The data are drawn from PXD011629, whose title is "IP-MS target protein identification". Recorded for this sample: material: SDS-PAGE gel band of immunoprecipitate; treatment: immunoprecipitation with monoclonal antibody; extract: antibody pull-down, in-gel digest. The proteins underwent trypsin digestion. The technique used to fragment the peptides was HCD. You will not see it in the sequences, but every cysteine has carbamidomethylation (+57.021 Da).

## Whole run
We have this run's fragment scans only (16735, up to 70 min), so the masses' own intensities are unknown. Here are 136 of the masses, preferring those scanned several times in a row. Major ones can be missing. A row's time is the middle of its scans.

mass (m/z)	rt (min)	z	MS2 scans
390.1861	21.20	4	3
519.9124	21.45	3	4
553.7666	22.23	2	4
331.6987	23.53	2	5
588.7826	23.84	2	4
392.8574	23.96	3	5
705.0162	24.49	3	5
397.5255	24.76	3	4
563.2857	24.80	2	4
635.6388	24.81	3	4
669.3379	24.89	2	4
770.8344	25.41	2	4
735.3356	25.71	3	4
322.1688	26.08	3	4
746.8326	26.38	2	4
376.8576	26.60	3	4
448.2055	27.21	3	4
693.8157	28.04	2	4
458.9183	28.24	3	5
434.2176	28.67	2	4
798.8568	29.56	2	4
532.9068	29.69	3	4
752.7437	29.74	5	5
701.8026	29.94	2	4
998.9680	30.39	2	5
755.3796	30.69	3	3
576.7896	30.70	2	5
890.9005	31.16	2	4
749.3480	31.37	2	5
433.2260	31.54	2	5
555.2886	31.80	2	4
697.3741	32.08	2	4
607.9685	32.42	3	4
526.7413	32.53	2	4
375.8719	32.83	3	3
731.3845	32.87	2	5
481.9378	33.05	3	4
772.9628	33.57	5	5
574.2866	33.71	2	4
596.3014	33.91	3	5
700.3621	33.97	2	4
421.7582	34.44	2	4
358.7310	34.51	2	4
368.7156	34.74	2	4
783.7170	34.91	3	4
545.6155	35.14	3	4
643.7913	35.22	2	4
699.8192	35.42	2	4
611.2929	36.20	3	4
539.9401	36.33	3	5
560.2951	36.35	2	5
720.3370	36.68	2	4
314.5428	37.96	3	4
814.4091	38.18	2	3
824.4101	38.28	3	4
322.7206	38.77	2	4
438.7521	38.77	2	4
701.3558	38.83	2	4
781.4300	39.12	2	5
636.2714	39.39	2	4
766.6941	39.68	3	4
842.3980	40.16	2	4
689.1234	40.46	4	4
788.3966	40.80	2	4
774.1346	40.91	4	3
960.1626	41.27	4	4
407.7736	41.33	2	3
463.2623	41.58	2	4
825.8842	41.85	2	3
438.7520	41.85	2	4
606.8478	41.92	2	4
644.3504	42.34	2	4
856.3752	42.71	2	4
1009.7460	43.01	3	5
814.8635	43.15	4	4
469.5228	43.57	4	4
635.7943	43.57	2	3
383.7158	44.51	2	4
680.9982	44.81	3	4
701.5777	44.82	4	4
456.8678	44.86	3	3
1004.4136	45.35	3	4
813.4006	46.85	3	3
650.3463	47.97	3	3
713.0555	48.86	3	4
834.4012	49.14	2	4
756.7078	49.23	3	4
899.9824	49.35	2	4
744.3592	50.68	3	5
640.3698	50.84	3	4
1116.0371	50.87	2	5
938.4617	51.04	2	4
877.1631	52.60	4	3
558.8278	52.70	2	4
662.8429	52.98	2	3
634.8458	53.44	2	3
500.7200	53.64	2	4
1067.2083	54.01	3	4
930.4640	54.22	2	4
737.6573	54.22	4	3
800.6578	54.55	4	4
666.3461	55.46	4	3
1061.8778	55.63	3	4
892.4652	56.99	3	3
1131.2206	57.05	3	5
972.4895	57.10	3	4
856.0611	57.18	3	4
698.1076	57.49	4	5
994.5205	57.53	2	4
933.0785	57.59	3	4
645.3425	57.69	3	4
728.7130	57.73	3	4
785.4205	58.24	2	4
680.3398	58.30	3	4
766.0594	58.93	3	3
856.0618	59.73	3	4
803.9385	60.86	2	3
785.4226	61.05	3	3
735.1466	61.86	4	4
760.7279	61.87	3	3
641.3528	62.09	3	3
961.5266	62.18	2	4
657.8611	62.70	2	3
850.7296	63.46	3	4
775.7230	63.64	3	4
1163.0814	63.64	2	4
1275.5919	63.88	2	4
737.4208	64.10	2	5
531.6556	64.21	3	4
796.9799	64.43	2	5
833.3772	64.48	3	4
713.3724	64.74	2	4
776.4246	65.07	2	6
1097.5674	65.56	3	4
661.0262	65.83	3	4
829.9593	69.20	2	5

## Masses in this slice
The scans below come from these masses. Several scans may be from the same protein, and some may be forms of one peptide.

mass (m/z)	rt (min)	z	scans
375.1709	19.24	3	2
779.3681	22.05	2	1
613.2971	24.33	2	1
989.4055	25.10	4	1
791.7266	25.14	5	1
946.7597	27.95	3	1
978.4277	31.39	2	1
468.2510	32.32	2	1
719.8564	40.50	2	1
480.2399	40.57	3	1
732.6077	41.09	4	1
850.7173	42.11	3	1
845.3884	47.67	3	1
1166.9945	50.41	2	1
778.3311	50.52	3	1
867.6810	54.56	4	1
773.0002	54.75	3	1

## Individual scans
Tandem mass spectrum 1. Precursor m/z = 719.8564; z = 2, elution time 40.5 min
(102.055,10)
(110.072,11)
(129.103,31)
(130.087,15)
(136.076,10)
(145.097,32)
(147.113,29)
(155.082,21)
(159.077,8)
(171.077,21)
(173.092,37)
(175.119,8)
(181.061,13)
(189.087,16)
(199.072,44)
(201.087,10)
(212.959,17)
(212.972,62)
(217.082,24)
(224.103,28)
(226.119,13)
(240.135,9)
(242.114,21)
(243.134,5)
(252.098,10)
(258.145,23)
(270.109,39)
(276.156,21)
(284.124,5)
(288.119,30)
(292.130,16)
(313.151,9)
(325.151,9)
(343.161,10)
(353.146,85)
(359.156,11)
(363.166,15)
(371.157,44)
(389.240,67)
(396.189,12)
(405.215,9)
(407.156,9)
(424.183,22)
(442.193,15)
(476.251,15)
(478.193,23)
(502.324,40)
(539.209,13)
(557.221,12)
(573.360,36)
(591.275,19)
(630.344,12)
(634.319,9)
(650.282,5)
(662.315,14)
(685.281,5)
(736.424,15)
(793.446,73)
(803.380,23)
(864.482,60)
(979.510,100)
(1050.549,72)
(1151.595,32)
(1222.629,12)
Peaks accounted for: 147.113 (y1 +K), 276.156 (y2 +E), 389.240 (y3 +L), 502.324 (y4 +I), 573.360 (y5 +A), 736.424 (y6 +Y), 793.446 (y7 +G), 864.482 (y8 +A), 979.510 (y9 +D), 1050.549 (y10 +A), 1151.595 (y11 +T), 1222.629 (y12 +A), 217.082 (b2 +ES), 288.119 (b3 +A), 129.103 (y1-H2O), 130.087 (y1-NH3), 258.145 (y2-H2O), 199.072 (b2-H2O), 270.109 (b3-H2O), 371.157 (b4-H2O), 442.193 (b5-H2O), 557.221 (b6-H2O), 685.281 (b8-H2O), 102.055 (a1), 189.087 (a2), 145.097 (int(AT-CO)), 155.082 (int(AT-H2O)), 159.077 (int(SA)), 173.092 (int(AT)), 243.134 (int(LE)), 292.130 (int(AGY)), 359.156 (int(ATAD)), 363.166 (int(AGYA)), 405.215 (int(GYAI)), 407.156 (int(DAGY)), 136.076 (immonium Y)
Candidates, best first:
- ESATADAGYAILEK (99%)
From: RNA-binding protein 10 (RBM10, P98175, Homo sapiens)

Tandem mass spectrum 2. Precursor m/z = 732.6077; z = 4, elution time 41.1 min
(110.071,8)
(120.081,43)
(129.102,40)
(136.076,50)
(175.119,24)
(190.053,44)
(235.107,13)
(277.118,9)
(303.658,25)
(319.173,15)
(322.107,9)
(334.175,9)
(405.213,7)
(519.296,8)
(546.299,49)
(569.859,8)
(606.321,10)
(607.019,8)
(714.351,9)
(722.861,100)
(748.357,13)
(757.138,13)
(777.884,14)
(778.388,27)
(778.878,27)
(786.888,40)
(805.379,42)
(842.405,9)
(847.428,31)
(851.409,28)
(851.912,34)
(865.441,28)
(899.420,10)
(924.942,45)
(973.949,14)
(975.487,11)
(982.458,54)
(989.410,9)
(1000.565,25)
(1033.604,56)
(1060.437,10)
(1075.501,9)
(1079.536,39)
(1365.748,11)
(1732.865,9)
Peaks accounted for: 175.119 (y1 +R), 319.173 (y3 +GS), 546.299 (y5 +NI), 748.357 (y7 +SD), 805.379 (y8 +G), 975.487 (y10 +GL), 722.861 (y14++), 786.888 (y15++ +Q), 851.409 (y16++ +E), 924.942 (y17++ +F), 982.458 (y18++ +D), 1075.501 (y20++ +SV), 519.296 (b5), 606.321 (b6 +S), 865.441 (b9 +TAS), 1079.536 (b11 +VD), 714.351 (y14-NH3++), 777.884 (y15-H2O++), 842.405 (y16-H2O++), 973.949 (y18-NH3++), 847.428 (b9-H2O), 277.118 (int(FE)), 120.081 (immonium F), 136.076 (immonium Y), 851.912 (y16++ isotope)
Candidates, best first:
- KYGGISTASVDFEQPTRDGLGSDNIGSR (99%)
From: RNA-binding protein 10 (RBM10, P98175, Homo sapiens)

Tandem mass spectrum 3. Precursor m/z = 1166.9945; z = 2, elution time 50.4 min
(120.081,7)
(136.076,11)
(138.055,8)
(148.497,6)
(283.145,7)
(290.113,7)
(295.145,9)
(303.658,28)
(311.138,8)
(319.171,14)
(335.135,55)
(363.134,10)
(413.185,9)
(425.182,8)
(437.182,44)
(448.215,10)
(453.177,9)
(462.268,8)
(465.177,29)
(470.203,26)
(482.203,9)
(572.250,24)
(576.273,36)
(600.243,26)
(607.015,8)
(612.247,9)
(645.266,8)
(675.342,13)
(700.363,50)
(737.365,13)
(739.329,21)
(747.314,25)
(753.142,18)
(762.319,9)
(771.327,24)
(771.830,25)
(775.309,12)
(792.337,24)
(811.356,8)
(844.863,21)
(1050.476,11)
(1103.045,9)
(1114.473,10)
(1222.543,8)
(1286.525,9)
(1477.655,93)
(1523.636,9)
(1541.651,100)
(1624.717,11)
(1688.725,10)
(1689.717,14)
Peaks accounted for: 319.171 (y3 +SGR), 448.215 (y4 +E), 576.273 (y6 +GA), 675.342 (y7 +V), 1114.473 (y10 +M[Oxidation]YE), 1286.525 (y12 +GD), 1541.651 (y15 +PGT), 771.327 (y15++), 1688.725 (y16 +F), 844.863 (y16++), 335.135 (b3 +YGN), 645.266 (b5 +YF), 792.337 (b6 +F), 1477.655 (y15-CH4SO), 1523.636 (y15-H2O), 739.329 (y15-CH4SO++), 762.319 (y15-H2O++), 1624.717 (y16-CH4SO), 775.309 (b6-NH3), 425.182 (int(NYF)), 482.203 (int(GNYF)), 572.250 (int(NYFF)), 120.081 (immonium F), 136.076 (immonium Y), 771.830 (y15++ isotope), 1689.717 (y16 isotope)
Candidates, best first:
- YGNYFFPGTGDM[Oxidation]YEVGAESGR (85%)
From: Histone deacetylase 3 (HDAC3, O15379, Homo sapiens)

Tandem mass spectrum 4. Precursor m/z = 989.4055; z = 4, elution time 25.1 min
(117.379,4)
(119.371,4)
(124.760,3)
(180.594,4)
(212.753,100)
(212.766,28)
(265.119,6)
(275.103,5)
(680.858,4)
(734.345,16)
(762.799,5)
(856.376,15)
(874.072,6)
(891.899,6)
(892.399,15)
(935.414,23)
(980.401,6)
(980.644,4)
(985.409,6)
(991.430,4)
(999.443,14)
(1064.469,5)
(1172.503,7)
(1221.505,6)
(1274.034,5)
Peaks accounted for: 734.345 (y13++), 856.376 (y15++ +ED), 891.899 (y16++ +A), 935.414 (y17++ +S), 999.443 (y18++ +Q), 762.799 (b13++), 275.103 (b2-H2O), 265.119 (a2), 892.399 (y16++ isotope)
Candidates, best first:
- EYGSQEGKHDYDDSSEEQSAEDSYEASPGSETQRR with an M+1 precursor (40%)
- EYGSQEGKHDYDDSSEEQ[Deamidated]SAEDSYEASPGSETQRR (15%)
The extra dalton could be deamidation or an isotope peak.
From: RNA-binding protein 10 (RBM10, P98175, Homo sapiens), if the peptide is right

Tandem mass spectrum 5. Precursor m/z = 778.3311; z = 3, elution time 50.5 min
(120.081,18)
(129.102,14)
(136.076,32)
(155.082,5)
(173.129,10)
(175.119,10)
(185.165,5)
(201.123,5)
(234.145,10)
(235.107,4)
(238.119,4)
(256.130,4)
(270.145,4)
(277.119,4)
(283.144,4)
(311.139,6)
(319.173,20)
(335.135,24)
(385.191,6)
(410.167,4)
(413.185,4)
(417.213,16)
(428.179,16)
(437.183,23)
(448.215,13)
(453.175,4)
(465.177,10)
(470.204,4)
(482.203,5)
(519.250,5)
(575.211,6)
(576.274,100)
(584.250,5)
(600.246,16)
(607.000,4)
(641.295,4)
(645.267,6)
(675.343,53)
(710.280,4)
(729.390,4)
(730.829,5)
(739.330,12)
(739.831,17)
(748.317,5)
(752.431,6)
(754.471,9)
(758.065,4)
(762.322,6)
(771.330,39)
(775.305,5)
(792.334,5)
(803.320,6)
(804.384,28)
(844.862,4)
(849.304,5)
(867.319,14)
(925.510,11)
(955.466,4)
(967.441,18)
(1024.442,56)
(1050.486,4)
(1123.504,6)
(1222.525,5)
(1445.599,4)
The same neutral mass as scan 3, in a different charge state and at about the same time. Recurring here: scan 3's b5, b6, y3, y4, y6, y7, y15++ and y16++.
Peaks accounted for: 175.119 (y1 +R), 319.173 (y3 +SG), 448.215 (y4 +E), 519.250 (y5 +A), 576.274 (y6 +G), 675.343 (y7 +V), 804.384 (y8 +E), 967.441 (y9 +Y), 771.330 (y15++), 844.862 (y16++ +F), 335.135 (b3 +YGN), 645.267 (b5 +YF), 792.334 (b6 +F), 1050.486 (y10-CH4SO), 1222.525 (y12-CH4SO), 739.330 (y15-CH4SO++), 762.322 (y15-H2O++), 775.305 (b6-NH3), 155.082 (int(PG)), 238.119 (int(PGT-H2O)), 256.130 (int(PGT)), 283.144 (int(YF-CO)), 311.139 (int(YF)), 428.179 (int(PGTGD)), 482.203 (int(GNYF)), 575.211 (int(PGTGDM[Oxidation])), 120.081 (immonium F), 136.076 (immonium Y), 739.831 (y15-CH4SO++ isotope)
Candidates, best first:
- YGNYFFPGTGDM[Oxidation]YEVGAESGR (95%)
From: Histone deacetylase 3 (HDAC3, O15379, Homo sapiens)

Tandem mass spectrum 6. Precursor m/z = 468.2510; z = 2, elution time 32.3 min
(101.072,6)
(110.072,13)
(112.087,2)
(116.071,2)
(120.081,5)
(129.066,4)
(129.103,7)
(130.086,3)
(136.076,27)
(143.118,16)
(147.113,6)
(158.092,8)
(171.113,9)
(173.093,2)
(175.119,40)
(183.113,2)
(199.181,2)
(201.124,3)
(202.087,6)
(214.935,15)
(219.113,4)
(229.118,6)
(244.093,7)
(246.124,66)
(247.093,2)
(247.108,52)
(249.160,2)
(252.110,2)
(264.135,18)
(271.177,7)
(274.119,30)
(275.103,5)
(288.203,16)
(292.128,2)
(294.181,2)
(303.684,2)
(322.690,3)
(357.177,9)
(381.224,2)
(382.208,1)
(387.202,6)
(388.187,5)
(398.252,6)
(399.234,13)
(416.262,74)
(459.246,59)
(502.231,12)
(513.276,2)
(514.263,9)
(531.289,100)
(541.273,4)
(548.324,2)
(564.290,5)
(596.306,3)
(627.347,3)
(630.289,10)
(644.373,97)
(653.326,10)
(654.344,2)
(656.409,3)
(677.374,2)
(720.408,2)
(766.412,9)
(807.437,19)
Peaks accounted for: 175.119 (y1 +R), 288.203 (y2 +I), 416.262 (y3 +Q), 531.289 (y4 +D), 644.373 (y5 +L), 322.690 (y5++), 807.437 (y6 +Y), 292.128 (b2 +QY), 158.092 (y1-NH3), 271.177 (y2-NH3), 398.252 (y3-H2O), 399.234 (y3-NH3), 513.276 (y4-H2O), 514.263 (y4-NH3), 627.347 (y5-NH3), 274.119 (b2-H2O), 275.103 (b2-NH3), 387.202 (b3-H2O), 388.187 (b3-NH3), 502.231 (b4-H2O), 630.289 (b5-H2O), 101.072 (a1), 264.135 (a2), 459.246 (precursor-H2O++), 201.124 (int(LD-CO)), 229.118 (int(LD)), 244.093 (int(DQ)), 357.177 (int(LDQ)), 112.087 (immonium R-NH3), 136.076 (immonium Y)
Candidates, best first:
- QYLDQIR (99%)
From: Histone deacetylase 3 (HDAC3, O15379, Homo sapiens)

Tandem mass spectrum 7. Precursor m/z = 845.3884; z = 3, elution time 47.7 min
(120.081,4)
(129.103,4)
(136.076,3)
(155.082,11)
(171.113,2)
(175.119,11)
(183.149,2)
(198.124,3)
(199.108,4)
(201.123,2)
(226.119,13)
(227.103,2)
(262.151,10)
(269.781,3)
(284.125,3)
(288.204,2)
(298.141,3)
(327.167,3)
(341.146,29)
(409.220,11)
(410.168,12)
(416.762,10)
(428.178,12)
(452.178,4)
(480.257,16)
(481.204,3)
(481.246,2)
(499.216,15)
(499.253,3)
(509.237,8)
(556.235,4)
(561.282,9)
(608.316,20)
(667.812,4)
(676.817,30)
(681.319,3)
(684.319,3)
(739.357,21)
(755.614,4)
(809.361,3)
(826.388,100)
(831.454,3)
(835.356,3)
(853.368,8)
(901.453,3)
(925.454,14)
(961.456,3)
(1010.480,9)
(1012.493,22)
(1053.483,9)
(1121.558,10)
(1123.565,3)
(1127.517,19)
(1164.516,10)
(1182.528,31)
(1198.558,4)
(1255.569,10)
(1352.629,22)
Peaks accounted for: 175.119 (y1 +R), 262.151 (y2 +S), 409.220 (y3 +F), 480.257 (y4 +A), 608.316 (y5 +Q), 739.357 (y6 +M), 826.388 (y7 +S), 925.454 (y8 +V), 1012.493 (y9 +S), 1127.517 (y10 +D), 1198.558 (y11 +A), 1255.569 (y12 +G), 1352.629 (y13 +P), 676.817 (y13++), 428.178 (b5), 499.216 (b6 +A), 556.235 (b7 +G), 853.368 (b10 +PEA), 1053.483 (b12 +SL), 1182.528 (b13 +E), 809.361 (y7-NH3), 667.812 (y13-H2O++), 410.168 (b5-H2O), 481.204 (b6-H2O), 835.356 (b10-H2O), 1164.516 (b13-H2O), 155.082 (int(GP)), 171.113 (int(PT-CO)), 199.108 (int(PT)), 201.123 (int(SL)), 226.119 (int(AGP)), 227.103 (int(PE)), 284.125 (int(GPE)), 298.141 (int(PEA)), 327.167 (int(PTGA)), 341.146 (int(PGAD)), 120.081 (immonium F)
Candidates, best first:
- GDPTGAGPEASLEPGADSVSMQAFSR (99%)
From: RNA-binding protein 10 (RBM10, P98175, Homo sapiens)

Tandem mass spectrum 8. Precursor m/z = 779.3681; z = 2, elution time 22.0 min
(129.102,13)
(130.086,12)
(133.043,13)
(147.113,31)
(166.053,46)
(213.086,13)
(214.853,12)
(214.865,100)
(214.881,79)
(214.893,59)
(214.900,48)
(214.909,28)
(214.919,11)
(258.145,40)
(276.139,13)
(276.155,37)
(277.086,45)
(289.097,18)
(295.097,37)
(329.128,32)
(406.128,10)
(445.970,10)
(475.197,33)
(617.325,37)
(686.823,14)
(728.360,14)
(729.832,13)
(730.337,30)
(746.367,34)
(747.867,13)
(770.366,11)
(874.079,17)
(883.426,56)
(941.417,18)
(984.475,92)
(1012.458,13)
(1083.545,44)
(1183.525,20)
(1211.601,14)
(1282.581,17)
Peaks accounted for: 147.113 (y1 +K), 276.155 (y2 +Q[Deamidated]), 746.367 (y6), 883.426 (y7 +H), 1183.525 (b9), 1282.581 (b10 +V), 129.102 (y1-H2O), 130.086 (y1-NH3), 258.145 (y2-H2O), 728.360 (y6-H2O), 770.366 (precursor-H2O++)
Candidates, best first:
- RM[Oxidation]EELHNQEVQ[Deamidated]K (75%)
From: Non-POU domain-containing octamer-binding protein (NONO, Q15233, Homo sapiens), if the peptide is right

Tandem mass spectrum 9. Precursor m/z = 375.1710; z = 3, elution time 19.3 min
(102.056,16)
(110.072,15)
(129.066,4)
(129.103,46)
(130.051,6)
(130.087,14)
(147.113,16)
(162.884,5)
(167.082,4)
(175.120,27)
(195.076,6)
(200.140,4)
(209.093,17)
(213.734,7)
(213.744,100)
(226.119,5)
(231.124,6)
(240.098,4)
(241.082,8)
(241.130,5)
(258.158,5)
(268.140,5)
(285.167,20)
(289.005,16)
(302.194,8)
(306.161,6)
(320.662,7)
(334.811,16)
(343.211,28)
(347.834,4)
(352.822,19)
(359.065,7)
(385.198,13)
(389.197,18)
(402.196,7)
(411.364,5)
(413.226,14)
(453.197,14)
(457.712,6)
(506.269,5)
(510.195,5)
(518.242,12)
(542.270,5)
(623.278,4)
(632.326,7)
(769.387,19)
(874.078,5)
Peaks accounted for: 175.120 (y1 +R), 306.161 (y2 +M), 453.197 (y3 +M[Oxidation]), 285.167 (b2 +RQ), 413.226 (b3 +Q), 542.270 (b4 +E), 389.197 (y3-CH4SO), 518.242 (y4-CH4SO), 268.140 (b2-NH3), 102.056 (immonium E)
Candidates, best first:
- RQQEEM[Oxidation]MR (90%)
- RQQEEMM[Oxidation]R (5%)
Same sequence; the site is what is uncertain.
From: Non-POU domain-containing octamer-binding protein (NONO, Q15233, Homo sapiens)

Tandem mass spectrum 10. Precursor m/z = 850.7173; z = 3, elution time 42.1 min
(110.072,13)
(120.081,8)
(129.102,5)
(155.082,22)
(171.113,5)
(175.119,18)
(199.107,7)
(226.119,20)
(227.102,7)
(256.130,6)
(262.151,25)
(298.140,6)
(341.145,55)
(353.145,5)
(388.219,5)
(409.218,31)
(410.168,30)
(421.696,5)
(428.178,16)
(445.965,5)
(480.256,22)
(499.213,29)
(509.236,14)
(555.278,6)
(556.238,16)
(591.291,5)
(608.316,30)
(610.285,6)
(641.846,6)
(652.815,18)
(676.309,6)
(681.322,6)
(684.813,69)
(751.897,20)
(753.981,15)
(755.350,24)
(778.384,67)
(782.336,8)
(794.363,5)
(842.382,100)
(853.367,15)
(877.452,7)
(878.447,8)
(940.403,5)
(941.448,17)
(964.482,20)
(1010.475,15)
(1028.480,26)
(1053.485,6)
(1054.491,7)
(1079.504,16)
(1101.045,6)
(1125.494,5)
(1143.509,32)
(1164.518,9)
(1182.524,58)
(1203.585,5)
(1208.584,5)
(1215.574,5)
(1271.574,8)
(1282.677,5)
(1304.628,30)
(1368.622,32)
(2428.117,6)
Against scan 7, the neutral mass is about 15.99 Da heavier. The peaks in common include that scan's b10, b12, b13, y1, y2, y3, y4 and y5. Moved by the same mass: scan 7's y6 to 755.350, y7 to 842.382, y8 to 941.448, y9 to 1028.480, y10 to 1143.509.
Peaks accounted for: 175.119 (y1 +R), 262.151 (y2 +S), 409.218 (y3 +F), 480.256 (y4 +A), 608.316 (y5 +Q), 755.350 (y6 +M[Oxidation]), 842.382 (y7 +S), 421.696 (y7++), 941.448 (y8 +V), 1028.480 (y9 +S), 1143.509 (y10 +D), 1271.574 (y12 +GA), 1368.622 (y13 +P), 684.813 (y13++), 428.178 (b5), 499.213 (b6 +A), 556.238 (b7 +G), 782.336 (b9 +PE), 853.367 (b10 +A), 940.403 (b11 +S), 1053.485 (b12 +L), 1182.524 (b13 +E), 591.291 (y5-NH3), 778.384 (y7-CH4SO), 877.452 (y8-CH4SO), 964.482 (y9-CH4SO), 1010.475 (y9-H2O), 1079.504 (y10-CH4SO), 1125.494 (y10-H2O), 1304.628 (y13-CH4SO), 652.815 (y13-CH4SO++), 676.309 (y13-NH3++), 353.145 (b4-H2O), 410.168 (b5-H2O), 1164.518 (b13-H2O), 155.082 (int(GP)), 171.113 (int(PT-CO)), 199.107 (int(PT)), 226.119 (int(AGP)), 227.102 (int(PE)), 256.130 (int(PTG)), 298.140 (int(PEA)), 341.145 (int(PGAD)), 120.081 (immonium F), 878.447 (y8-CH4SO isotope), 1054.491 (b12 isotope)
Candidates, best first:
- GDPTGAGPEASLEPGADSVSM[Oxidation]QAFSR (99%)
From: RNA-binding protein 10 (RBM10, P98175, Homo sapiens)

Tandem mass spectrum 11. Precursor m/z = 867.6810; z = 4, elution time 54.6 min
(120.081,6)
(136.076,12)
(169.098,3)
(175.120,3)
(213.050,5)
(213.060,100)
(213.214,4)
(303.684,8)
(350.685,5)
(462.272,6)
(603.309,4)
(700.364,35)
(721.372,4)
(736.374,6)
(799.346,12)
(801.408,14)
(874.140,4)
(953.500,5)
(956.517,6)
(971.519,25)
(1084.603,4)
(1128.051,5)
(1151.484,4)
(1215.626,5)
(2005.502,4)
Peaks accounted for: 175.120 (y1 +R), 603.309 (y5), 700.364 (y6 +P), 350.685 (y6++), 801.408 (y7 +T), 971.519 (y9 +GL), 1084.603 (y10 +L), 721.372 (b8), 1215.626 (b14), 953.500 (y9-H2O), 462.272 (int(PPAPV))
Candidates, best first:
- GAMPPAPVPAGTPAPPGPATM[Oxidation]MPDGTLGLTPPTTER (30%)
- GAMPPAPVPAGTPAPPGPATMM[Oxidation]PDGTLGLTPPTTER (30%)
Same sequence; the site is what is uncertain.
From: Non-POU domain-containing octamer-binding protein (NONO, Q15233, Homo sapiens), if the peptide is right

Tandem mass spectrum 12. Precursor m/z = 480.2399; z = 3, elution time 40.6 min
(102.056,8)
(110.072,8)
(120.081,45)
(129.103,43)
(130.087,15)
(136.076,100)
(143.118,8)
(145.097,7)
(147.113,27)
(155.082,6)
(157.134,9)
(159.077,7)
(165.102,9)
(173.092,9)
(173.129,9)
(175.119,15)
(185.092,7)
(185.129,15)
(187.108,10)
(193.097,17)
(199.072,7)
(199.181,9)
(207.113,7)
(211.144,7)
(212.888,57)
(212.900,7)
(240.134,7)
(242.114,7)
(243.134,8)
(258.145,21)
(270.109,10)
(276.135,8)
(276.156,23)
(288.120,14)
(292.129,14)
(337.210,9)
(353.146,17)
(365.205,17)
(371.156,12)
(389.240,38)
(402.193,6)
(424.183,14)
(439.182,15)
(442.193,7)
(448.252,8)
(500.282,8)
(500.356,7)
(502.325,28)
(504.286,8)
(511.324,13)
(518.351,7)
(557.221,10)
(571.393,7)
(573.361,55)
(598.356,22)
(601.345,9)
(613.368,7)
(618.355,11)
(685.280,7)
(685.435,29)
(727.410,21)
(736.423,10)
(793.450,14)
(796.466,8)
Same neutral mass as scan 1, at another charge and at about the same time. Recurring here: scan 1's b3, y1, y2, y3, y4, y5, y6 and y7.
Peaks accounted for: 147.113 (y1 +K), 276.156 (y2 +E), 389.240 (y3 +L), 502.325 (y4 +I), 573.361 (y5 +A), 736.423 (y6 +Y), 793.450 (y7 +G), 288.120 (b3 +ESA), 129.103 (y1-H2O), 130.087 (y1-NH3), 258.145 (y2-H2O), 199.072 (b2-H2O), 270.109 (b3-H2O), 371.156 (b4-H2O), 442.193 (b5-H2O), 557.221 (b6-H2O), 685.280 (b8-H2O), 102.056 (a1), 145.097 (int(AT-CO)), 155.082 (int(AT-H2O)), 157.134 (int(AI-CO)), 159.077 (int(SA)), 173.092 (int(AT)), 185.129 (int(AI)), 243.134 (int(LE)), 292.129 (int(AGY)), 136.076 (immonium Y)
Candidates, best first:
- ESATADAGYAILEK (99%)
From: RNA-binding protein 10 (RBM10, P98175, Homo sapiens)

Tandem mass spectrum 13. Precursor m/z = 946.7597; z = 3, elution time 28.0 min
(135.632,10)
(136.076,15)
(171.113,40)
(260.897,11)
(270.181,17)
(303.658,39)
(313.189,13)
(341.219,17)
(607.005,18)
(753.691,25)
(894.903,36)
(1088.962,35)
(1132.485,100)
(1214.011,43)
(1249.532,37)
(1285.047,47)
Peaks accounted for: 894.903 (y15++), 1088.962 (y19++), 1132.485 (y20++ +S), 1214.011 (y21++ +Y), 1249.532 (y22++ +A), 1285.047 (y23++ +A), 171.113 (b2 +GL), 270.181 (b3 +V), 341.219 (b4 +A), 136.076 (immonium Y)
Candidates, best first:
- GLVAAYSGESDSEEEQERGGPEREEK (90%)
From: RNA-binding protein 10 (RBM10, P98175, Homo sapiens)

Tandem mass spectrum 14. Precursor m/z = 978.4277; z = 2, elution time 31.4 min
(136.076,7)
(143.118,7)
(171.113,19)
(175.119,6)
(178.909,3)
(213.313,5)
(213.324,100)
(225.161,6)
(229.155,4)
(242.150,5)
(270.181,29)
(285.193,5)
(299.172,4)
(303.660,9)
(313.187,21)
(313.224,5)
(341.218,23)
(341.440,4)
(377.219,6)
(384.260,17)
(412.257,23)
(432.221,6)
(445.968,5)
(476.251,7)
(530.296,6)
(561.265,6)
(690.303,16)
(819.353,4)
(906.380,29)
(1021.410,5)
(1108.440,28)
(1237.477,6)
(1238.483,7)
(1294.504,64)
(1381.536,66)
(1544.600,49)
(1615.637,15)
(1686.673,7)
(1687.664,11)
Compared with scan 13, this peptide measures about 882.42 Da lighter. The peaks in common include that scan's b2, b3 and b4.
Peaks accounted for: 175.119 (y1 +R), 432.221 (y3 +QE), 561.265 (y4 +E), 690.303 (y5 +E), 819.353 (y6 +E), 906.380 (y7 +S), 1021.410 (y8 +D), 1108.440 (y9 +S), 1237.477 (y10 +E), 1294.504 (y11 +G), 1381.536 (y12 +S), 1544.600 (y13 +Y), 1615.637 (y14 +A), 1686.673 (y15 +A), 171.113 (b2 +GL), 270.181 (b3 +V), 341.218 (b4 +A), 412.257 (b5 +A), 143.118 (a2), 313.224 (a4), 384.260 (a5), 242.150 (int(VAA)), 136.076 (immonium Y), 1238.483 (y10 isotope), 1687.664 (y15 isotope)
Candidates, best first:
- GLVAAYSGESDSEEEQER (99%)
From: RNA-binding protein 10 (RBM10, P98175, Homo sapiens)

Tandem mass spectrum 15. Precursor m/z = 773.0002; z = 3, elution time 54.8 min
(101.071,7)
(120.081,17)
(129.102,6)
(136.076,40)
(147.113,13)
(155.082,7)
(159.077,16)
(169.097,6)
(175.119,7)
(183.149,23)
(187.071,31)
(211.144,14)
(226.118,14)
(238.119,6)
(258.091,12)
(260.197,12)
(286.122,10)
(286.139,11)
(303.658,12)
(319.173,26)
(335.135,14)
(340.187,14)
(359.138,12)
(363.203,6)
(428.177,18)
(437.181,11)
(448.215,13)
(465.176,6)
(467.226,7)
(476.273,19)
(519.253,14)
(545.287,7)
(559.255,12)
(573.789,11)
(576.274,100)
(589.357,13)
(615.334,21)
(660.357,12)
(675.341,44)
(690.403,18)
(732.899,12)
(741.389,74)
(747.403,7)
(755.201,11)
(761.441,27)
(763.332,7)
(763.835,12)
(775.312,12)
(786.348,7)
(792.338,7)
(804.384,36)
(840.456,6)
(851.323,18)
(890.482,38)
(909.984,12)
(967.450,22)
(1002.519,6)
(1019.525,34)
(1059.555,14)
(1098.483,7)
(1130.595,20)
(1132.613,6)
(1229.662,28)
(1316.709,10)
Relative to scan 5, this peptide measures about 15.99 Da lighter. Recurring here: scan 5's y1, y3, y4, y5, y6, y7, y8 and y9. Moved by the same mass, divided by the ion's charge: that scan's y15++ to 763.332.
Peaks accounted for: 175.119 (y1 +R), 319.173 (y3 +SG), 448.215 (y4 +E), 519.253 (y5 +A), 576.274 (y6 +G), 675.341 (y7 +V), 804.384 (y8 +E), 967.450 (y9 +Y), 1098.483 (y10 +M), 763.332 (y15++), 335.135 (b3 +YGN), 792.338 (b6 +YFF), 775.312 (b6-NH3), 286.139 (int(EVG)), 428.177 (int(PGTGD)), 120.081 (immonium F), 136.076 (immonium Y), 763.835 (y15++ isotope)
Candidates, best first:
- YGNYFFPGTGDMYEVGAESGR (99%)
From: Histone deacetylase 3 (HDAC3, O15379, Homo sapiens)

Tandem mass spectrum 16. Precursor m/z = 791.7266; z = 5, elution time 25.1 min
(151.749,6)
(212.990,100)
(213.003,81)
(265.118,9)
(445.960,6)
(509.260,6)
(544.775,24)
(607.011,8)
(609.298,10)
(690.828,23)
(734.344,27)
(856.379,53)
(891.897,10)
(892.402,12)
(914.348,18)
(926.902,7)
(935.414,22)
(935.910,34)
Peaks accounted for: 509.260 (y9++), 544.775 (y10++ +A), 609.298 (y11++ +E), 690.828 (y12++ +Y), 734.344 (y13++ +S), 856.379 (y15++ +ED), 891.897 (y16++ +A), 935.414 (y17++ +S), 914.348 (b16++), 926.902 (y17-NH3++), 265.118 (a2), 892.402 (y16++ isotope), 935.910 (y17++ isotope)
Candidates, best first:
- EYGSQEGKHDYDDSSEEQSAEDSYEASPGSETQRR with an M+1 precursor (85%)
From: RNA-binding protein 10 (RBM10, P98175, Homo sapiens)

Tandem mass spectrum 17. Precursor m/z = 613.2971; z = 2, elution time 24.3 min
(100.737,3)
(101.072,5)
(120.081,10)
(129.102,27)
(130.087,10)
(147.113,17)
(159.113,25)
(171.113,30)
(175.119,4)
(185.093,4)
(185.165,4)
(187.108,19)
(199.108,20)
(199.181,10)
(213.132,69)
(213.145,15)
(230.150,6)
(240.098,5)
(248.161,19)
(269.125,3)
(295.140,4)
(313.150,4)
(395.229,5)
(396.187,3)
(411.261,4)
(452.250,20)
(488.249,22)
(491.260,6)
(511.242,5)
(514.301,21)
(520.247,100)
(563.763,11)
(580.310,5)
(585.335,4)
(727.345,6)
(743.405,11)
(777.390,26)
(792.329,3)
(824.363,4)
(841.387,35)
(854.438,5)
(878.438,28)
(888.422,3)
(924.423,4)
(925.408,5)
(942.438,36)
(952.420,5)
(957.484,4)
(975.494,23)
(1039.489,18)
Peaks accounted for: 147.113 (y1 +K), 248.161 (y2 +T), 395.229 (y3 +F), 452.250 (y4 +G), 580.310 (y5 +Q), 727.345 (y6 +M[Oxidation]), 841.387 (y7 +N), 942.438 (y8 +T), 1039.489 (y9 +P), 520.247 (y9++), 563.763 (y10++ +S), 187.108 (b2 +VS), 129.102 (y1-H2O), 130.087 (y1-NH3), 230.150 (y2-H2O), 777.390 (y7-CH4SO), 824.363 (y7-NH3), 878.438 (y8-CH4SO), 924.423 (y8-H2O), 925.408 (y8-NH3), 975.494 (y9-CH4SO), 488.249 (y9-CH4SO++), 511.242 (y9-H2O++), 159.113 (a2), 171.113 (int(PT-CO)), 185.093 (int(SP)), 199.108 (int(PT)), 295.140 (int(PTN-H2O)), 313.150 (int(PTN)), 101.072 (immonium Q), 120.081 (immonium F)
Candidates, best first:
- VSPTNM[Oxidation]QGFTK (99%)
From: Histone deacetylase 3 (HDAC3, O15379, Homo sapiens)

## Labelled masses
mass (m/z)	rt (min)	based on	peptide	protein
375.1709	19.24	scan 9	RQQEEM[Oxidation]MR (site uncertain)	NONO
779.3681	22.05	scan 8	RM[Oxidation]EELHNQEVQ[Deamidated]K (uncertain)	NONO, if the peptide is right
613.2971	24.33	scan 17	VSPTNM[Oxidation]QGFTK	HDAC3
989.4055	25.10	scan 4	EYGSQEGKHDYDDSSEEQSAEDSYEASPGSETQRR with an M+1 precursor (only a guess)	RBM10, if the peptide is right
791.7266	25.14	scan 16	EYGSQEGKHDYDDSSEEQSAEDSYEASPGSETQRR with an M+1 precursor	RBM10
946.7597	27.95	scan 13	GLVAAYSGESDSEEEQERGGPEREEK	RBM10
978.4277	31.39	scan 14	GLVAAYSGESDSEEEQER	RBM10
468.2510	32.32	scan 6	QYLDQIR	HDAC3
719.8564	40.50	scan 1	ESATADAGYAILEK	RBM10
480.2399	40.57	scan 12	ESATADAGYAILEK	RBM10
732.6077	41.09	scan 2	KYGGISTASVDFEQPTRDGLGSDNIGSR	RBM10
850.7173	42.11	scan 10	GDPTGAGPEASLEPGADSVSM[Oxidation]QAFSR	RBM10
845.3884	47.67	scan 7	GDPTGAGPEASLEPGADSVSMQAFSR	RBM10
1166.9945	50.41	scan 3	YGNYFFPGTGDM[Oxidation]YEVGAESGR	HDAC3
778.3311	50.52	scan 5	YGNYFFPGTGDM[Oxidation]YEVGAESGR	HDAC3
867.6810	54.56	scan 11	GAMPPAPVPAGTPAPPGPATM[Oxidation]MPDGTLGLTPPTTER (only a guess)	NONO, if the peptide is right
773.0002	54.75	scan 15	YGNYFFPGTGDMYEVGAESGR	HDAC3

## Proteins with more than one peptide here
- Scans 1, 2, 7, 10, 12, 13, 14 and 16: 6 peptides of RNA-binding protein 10 (RBM10, P98175, Homo sapiens). These scans cover residues 47-81, 473-498, 686-699, 727-752 and 837-864 of its 930 residues. Scan 4 may belong here too.
- Scans 3, 5, 6, 15 and 17: 3 peptides of Histone deacetylase 3 (HDAC3, O15379, Homo sapiens). These scans cover residues 73-83, 195-215 and 353-359 of its 428 residues.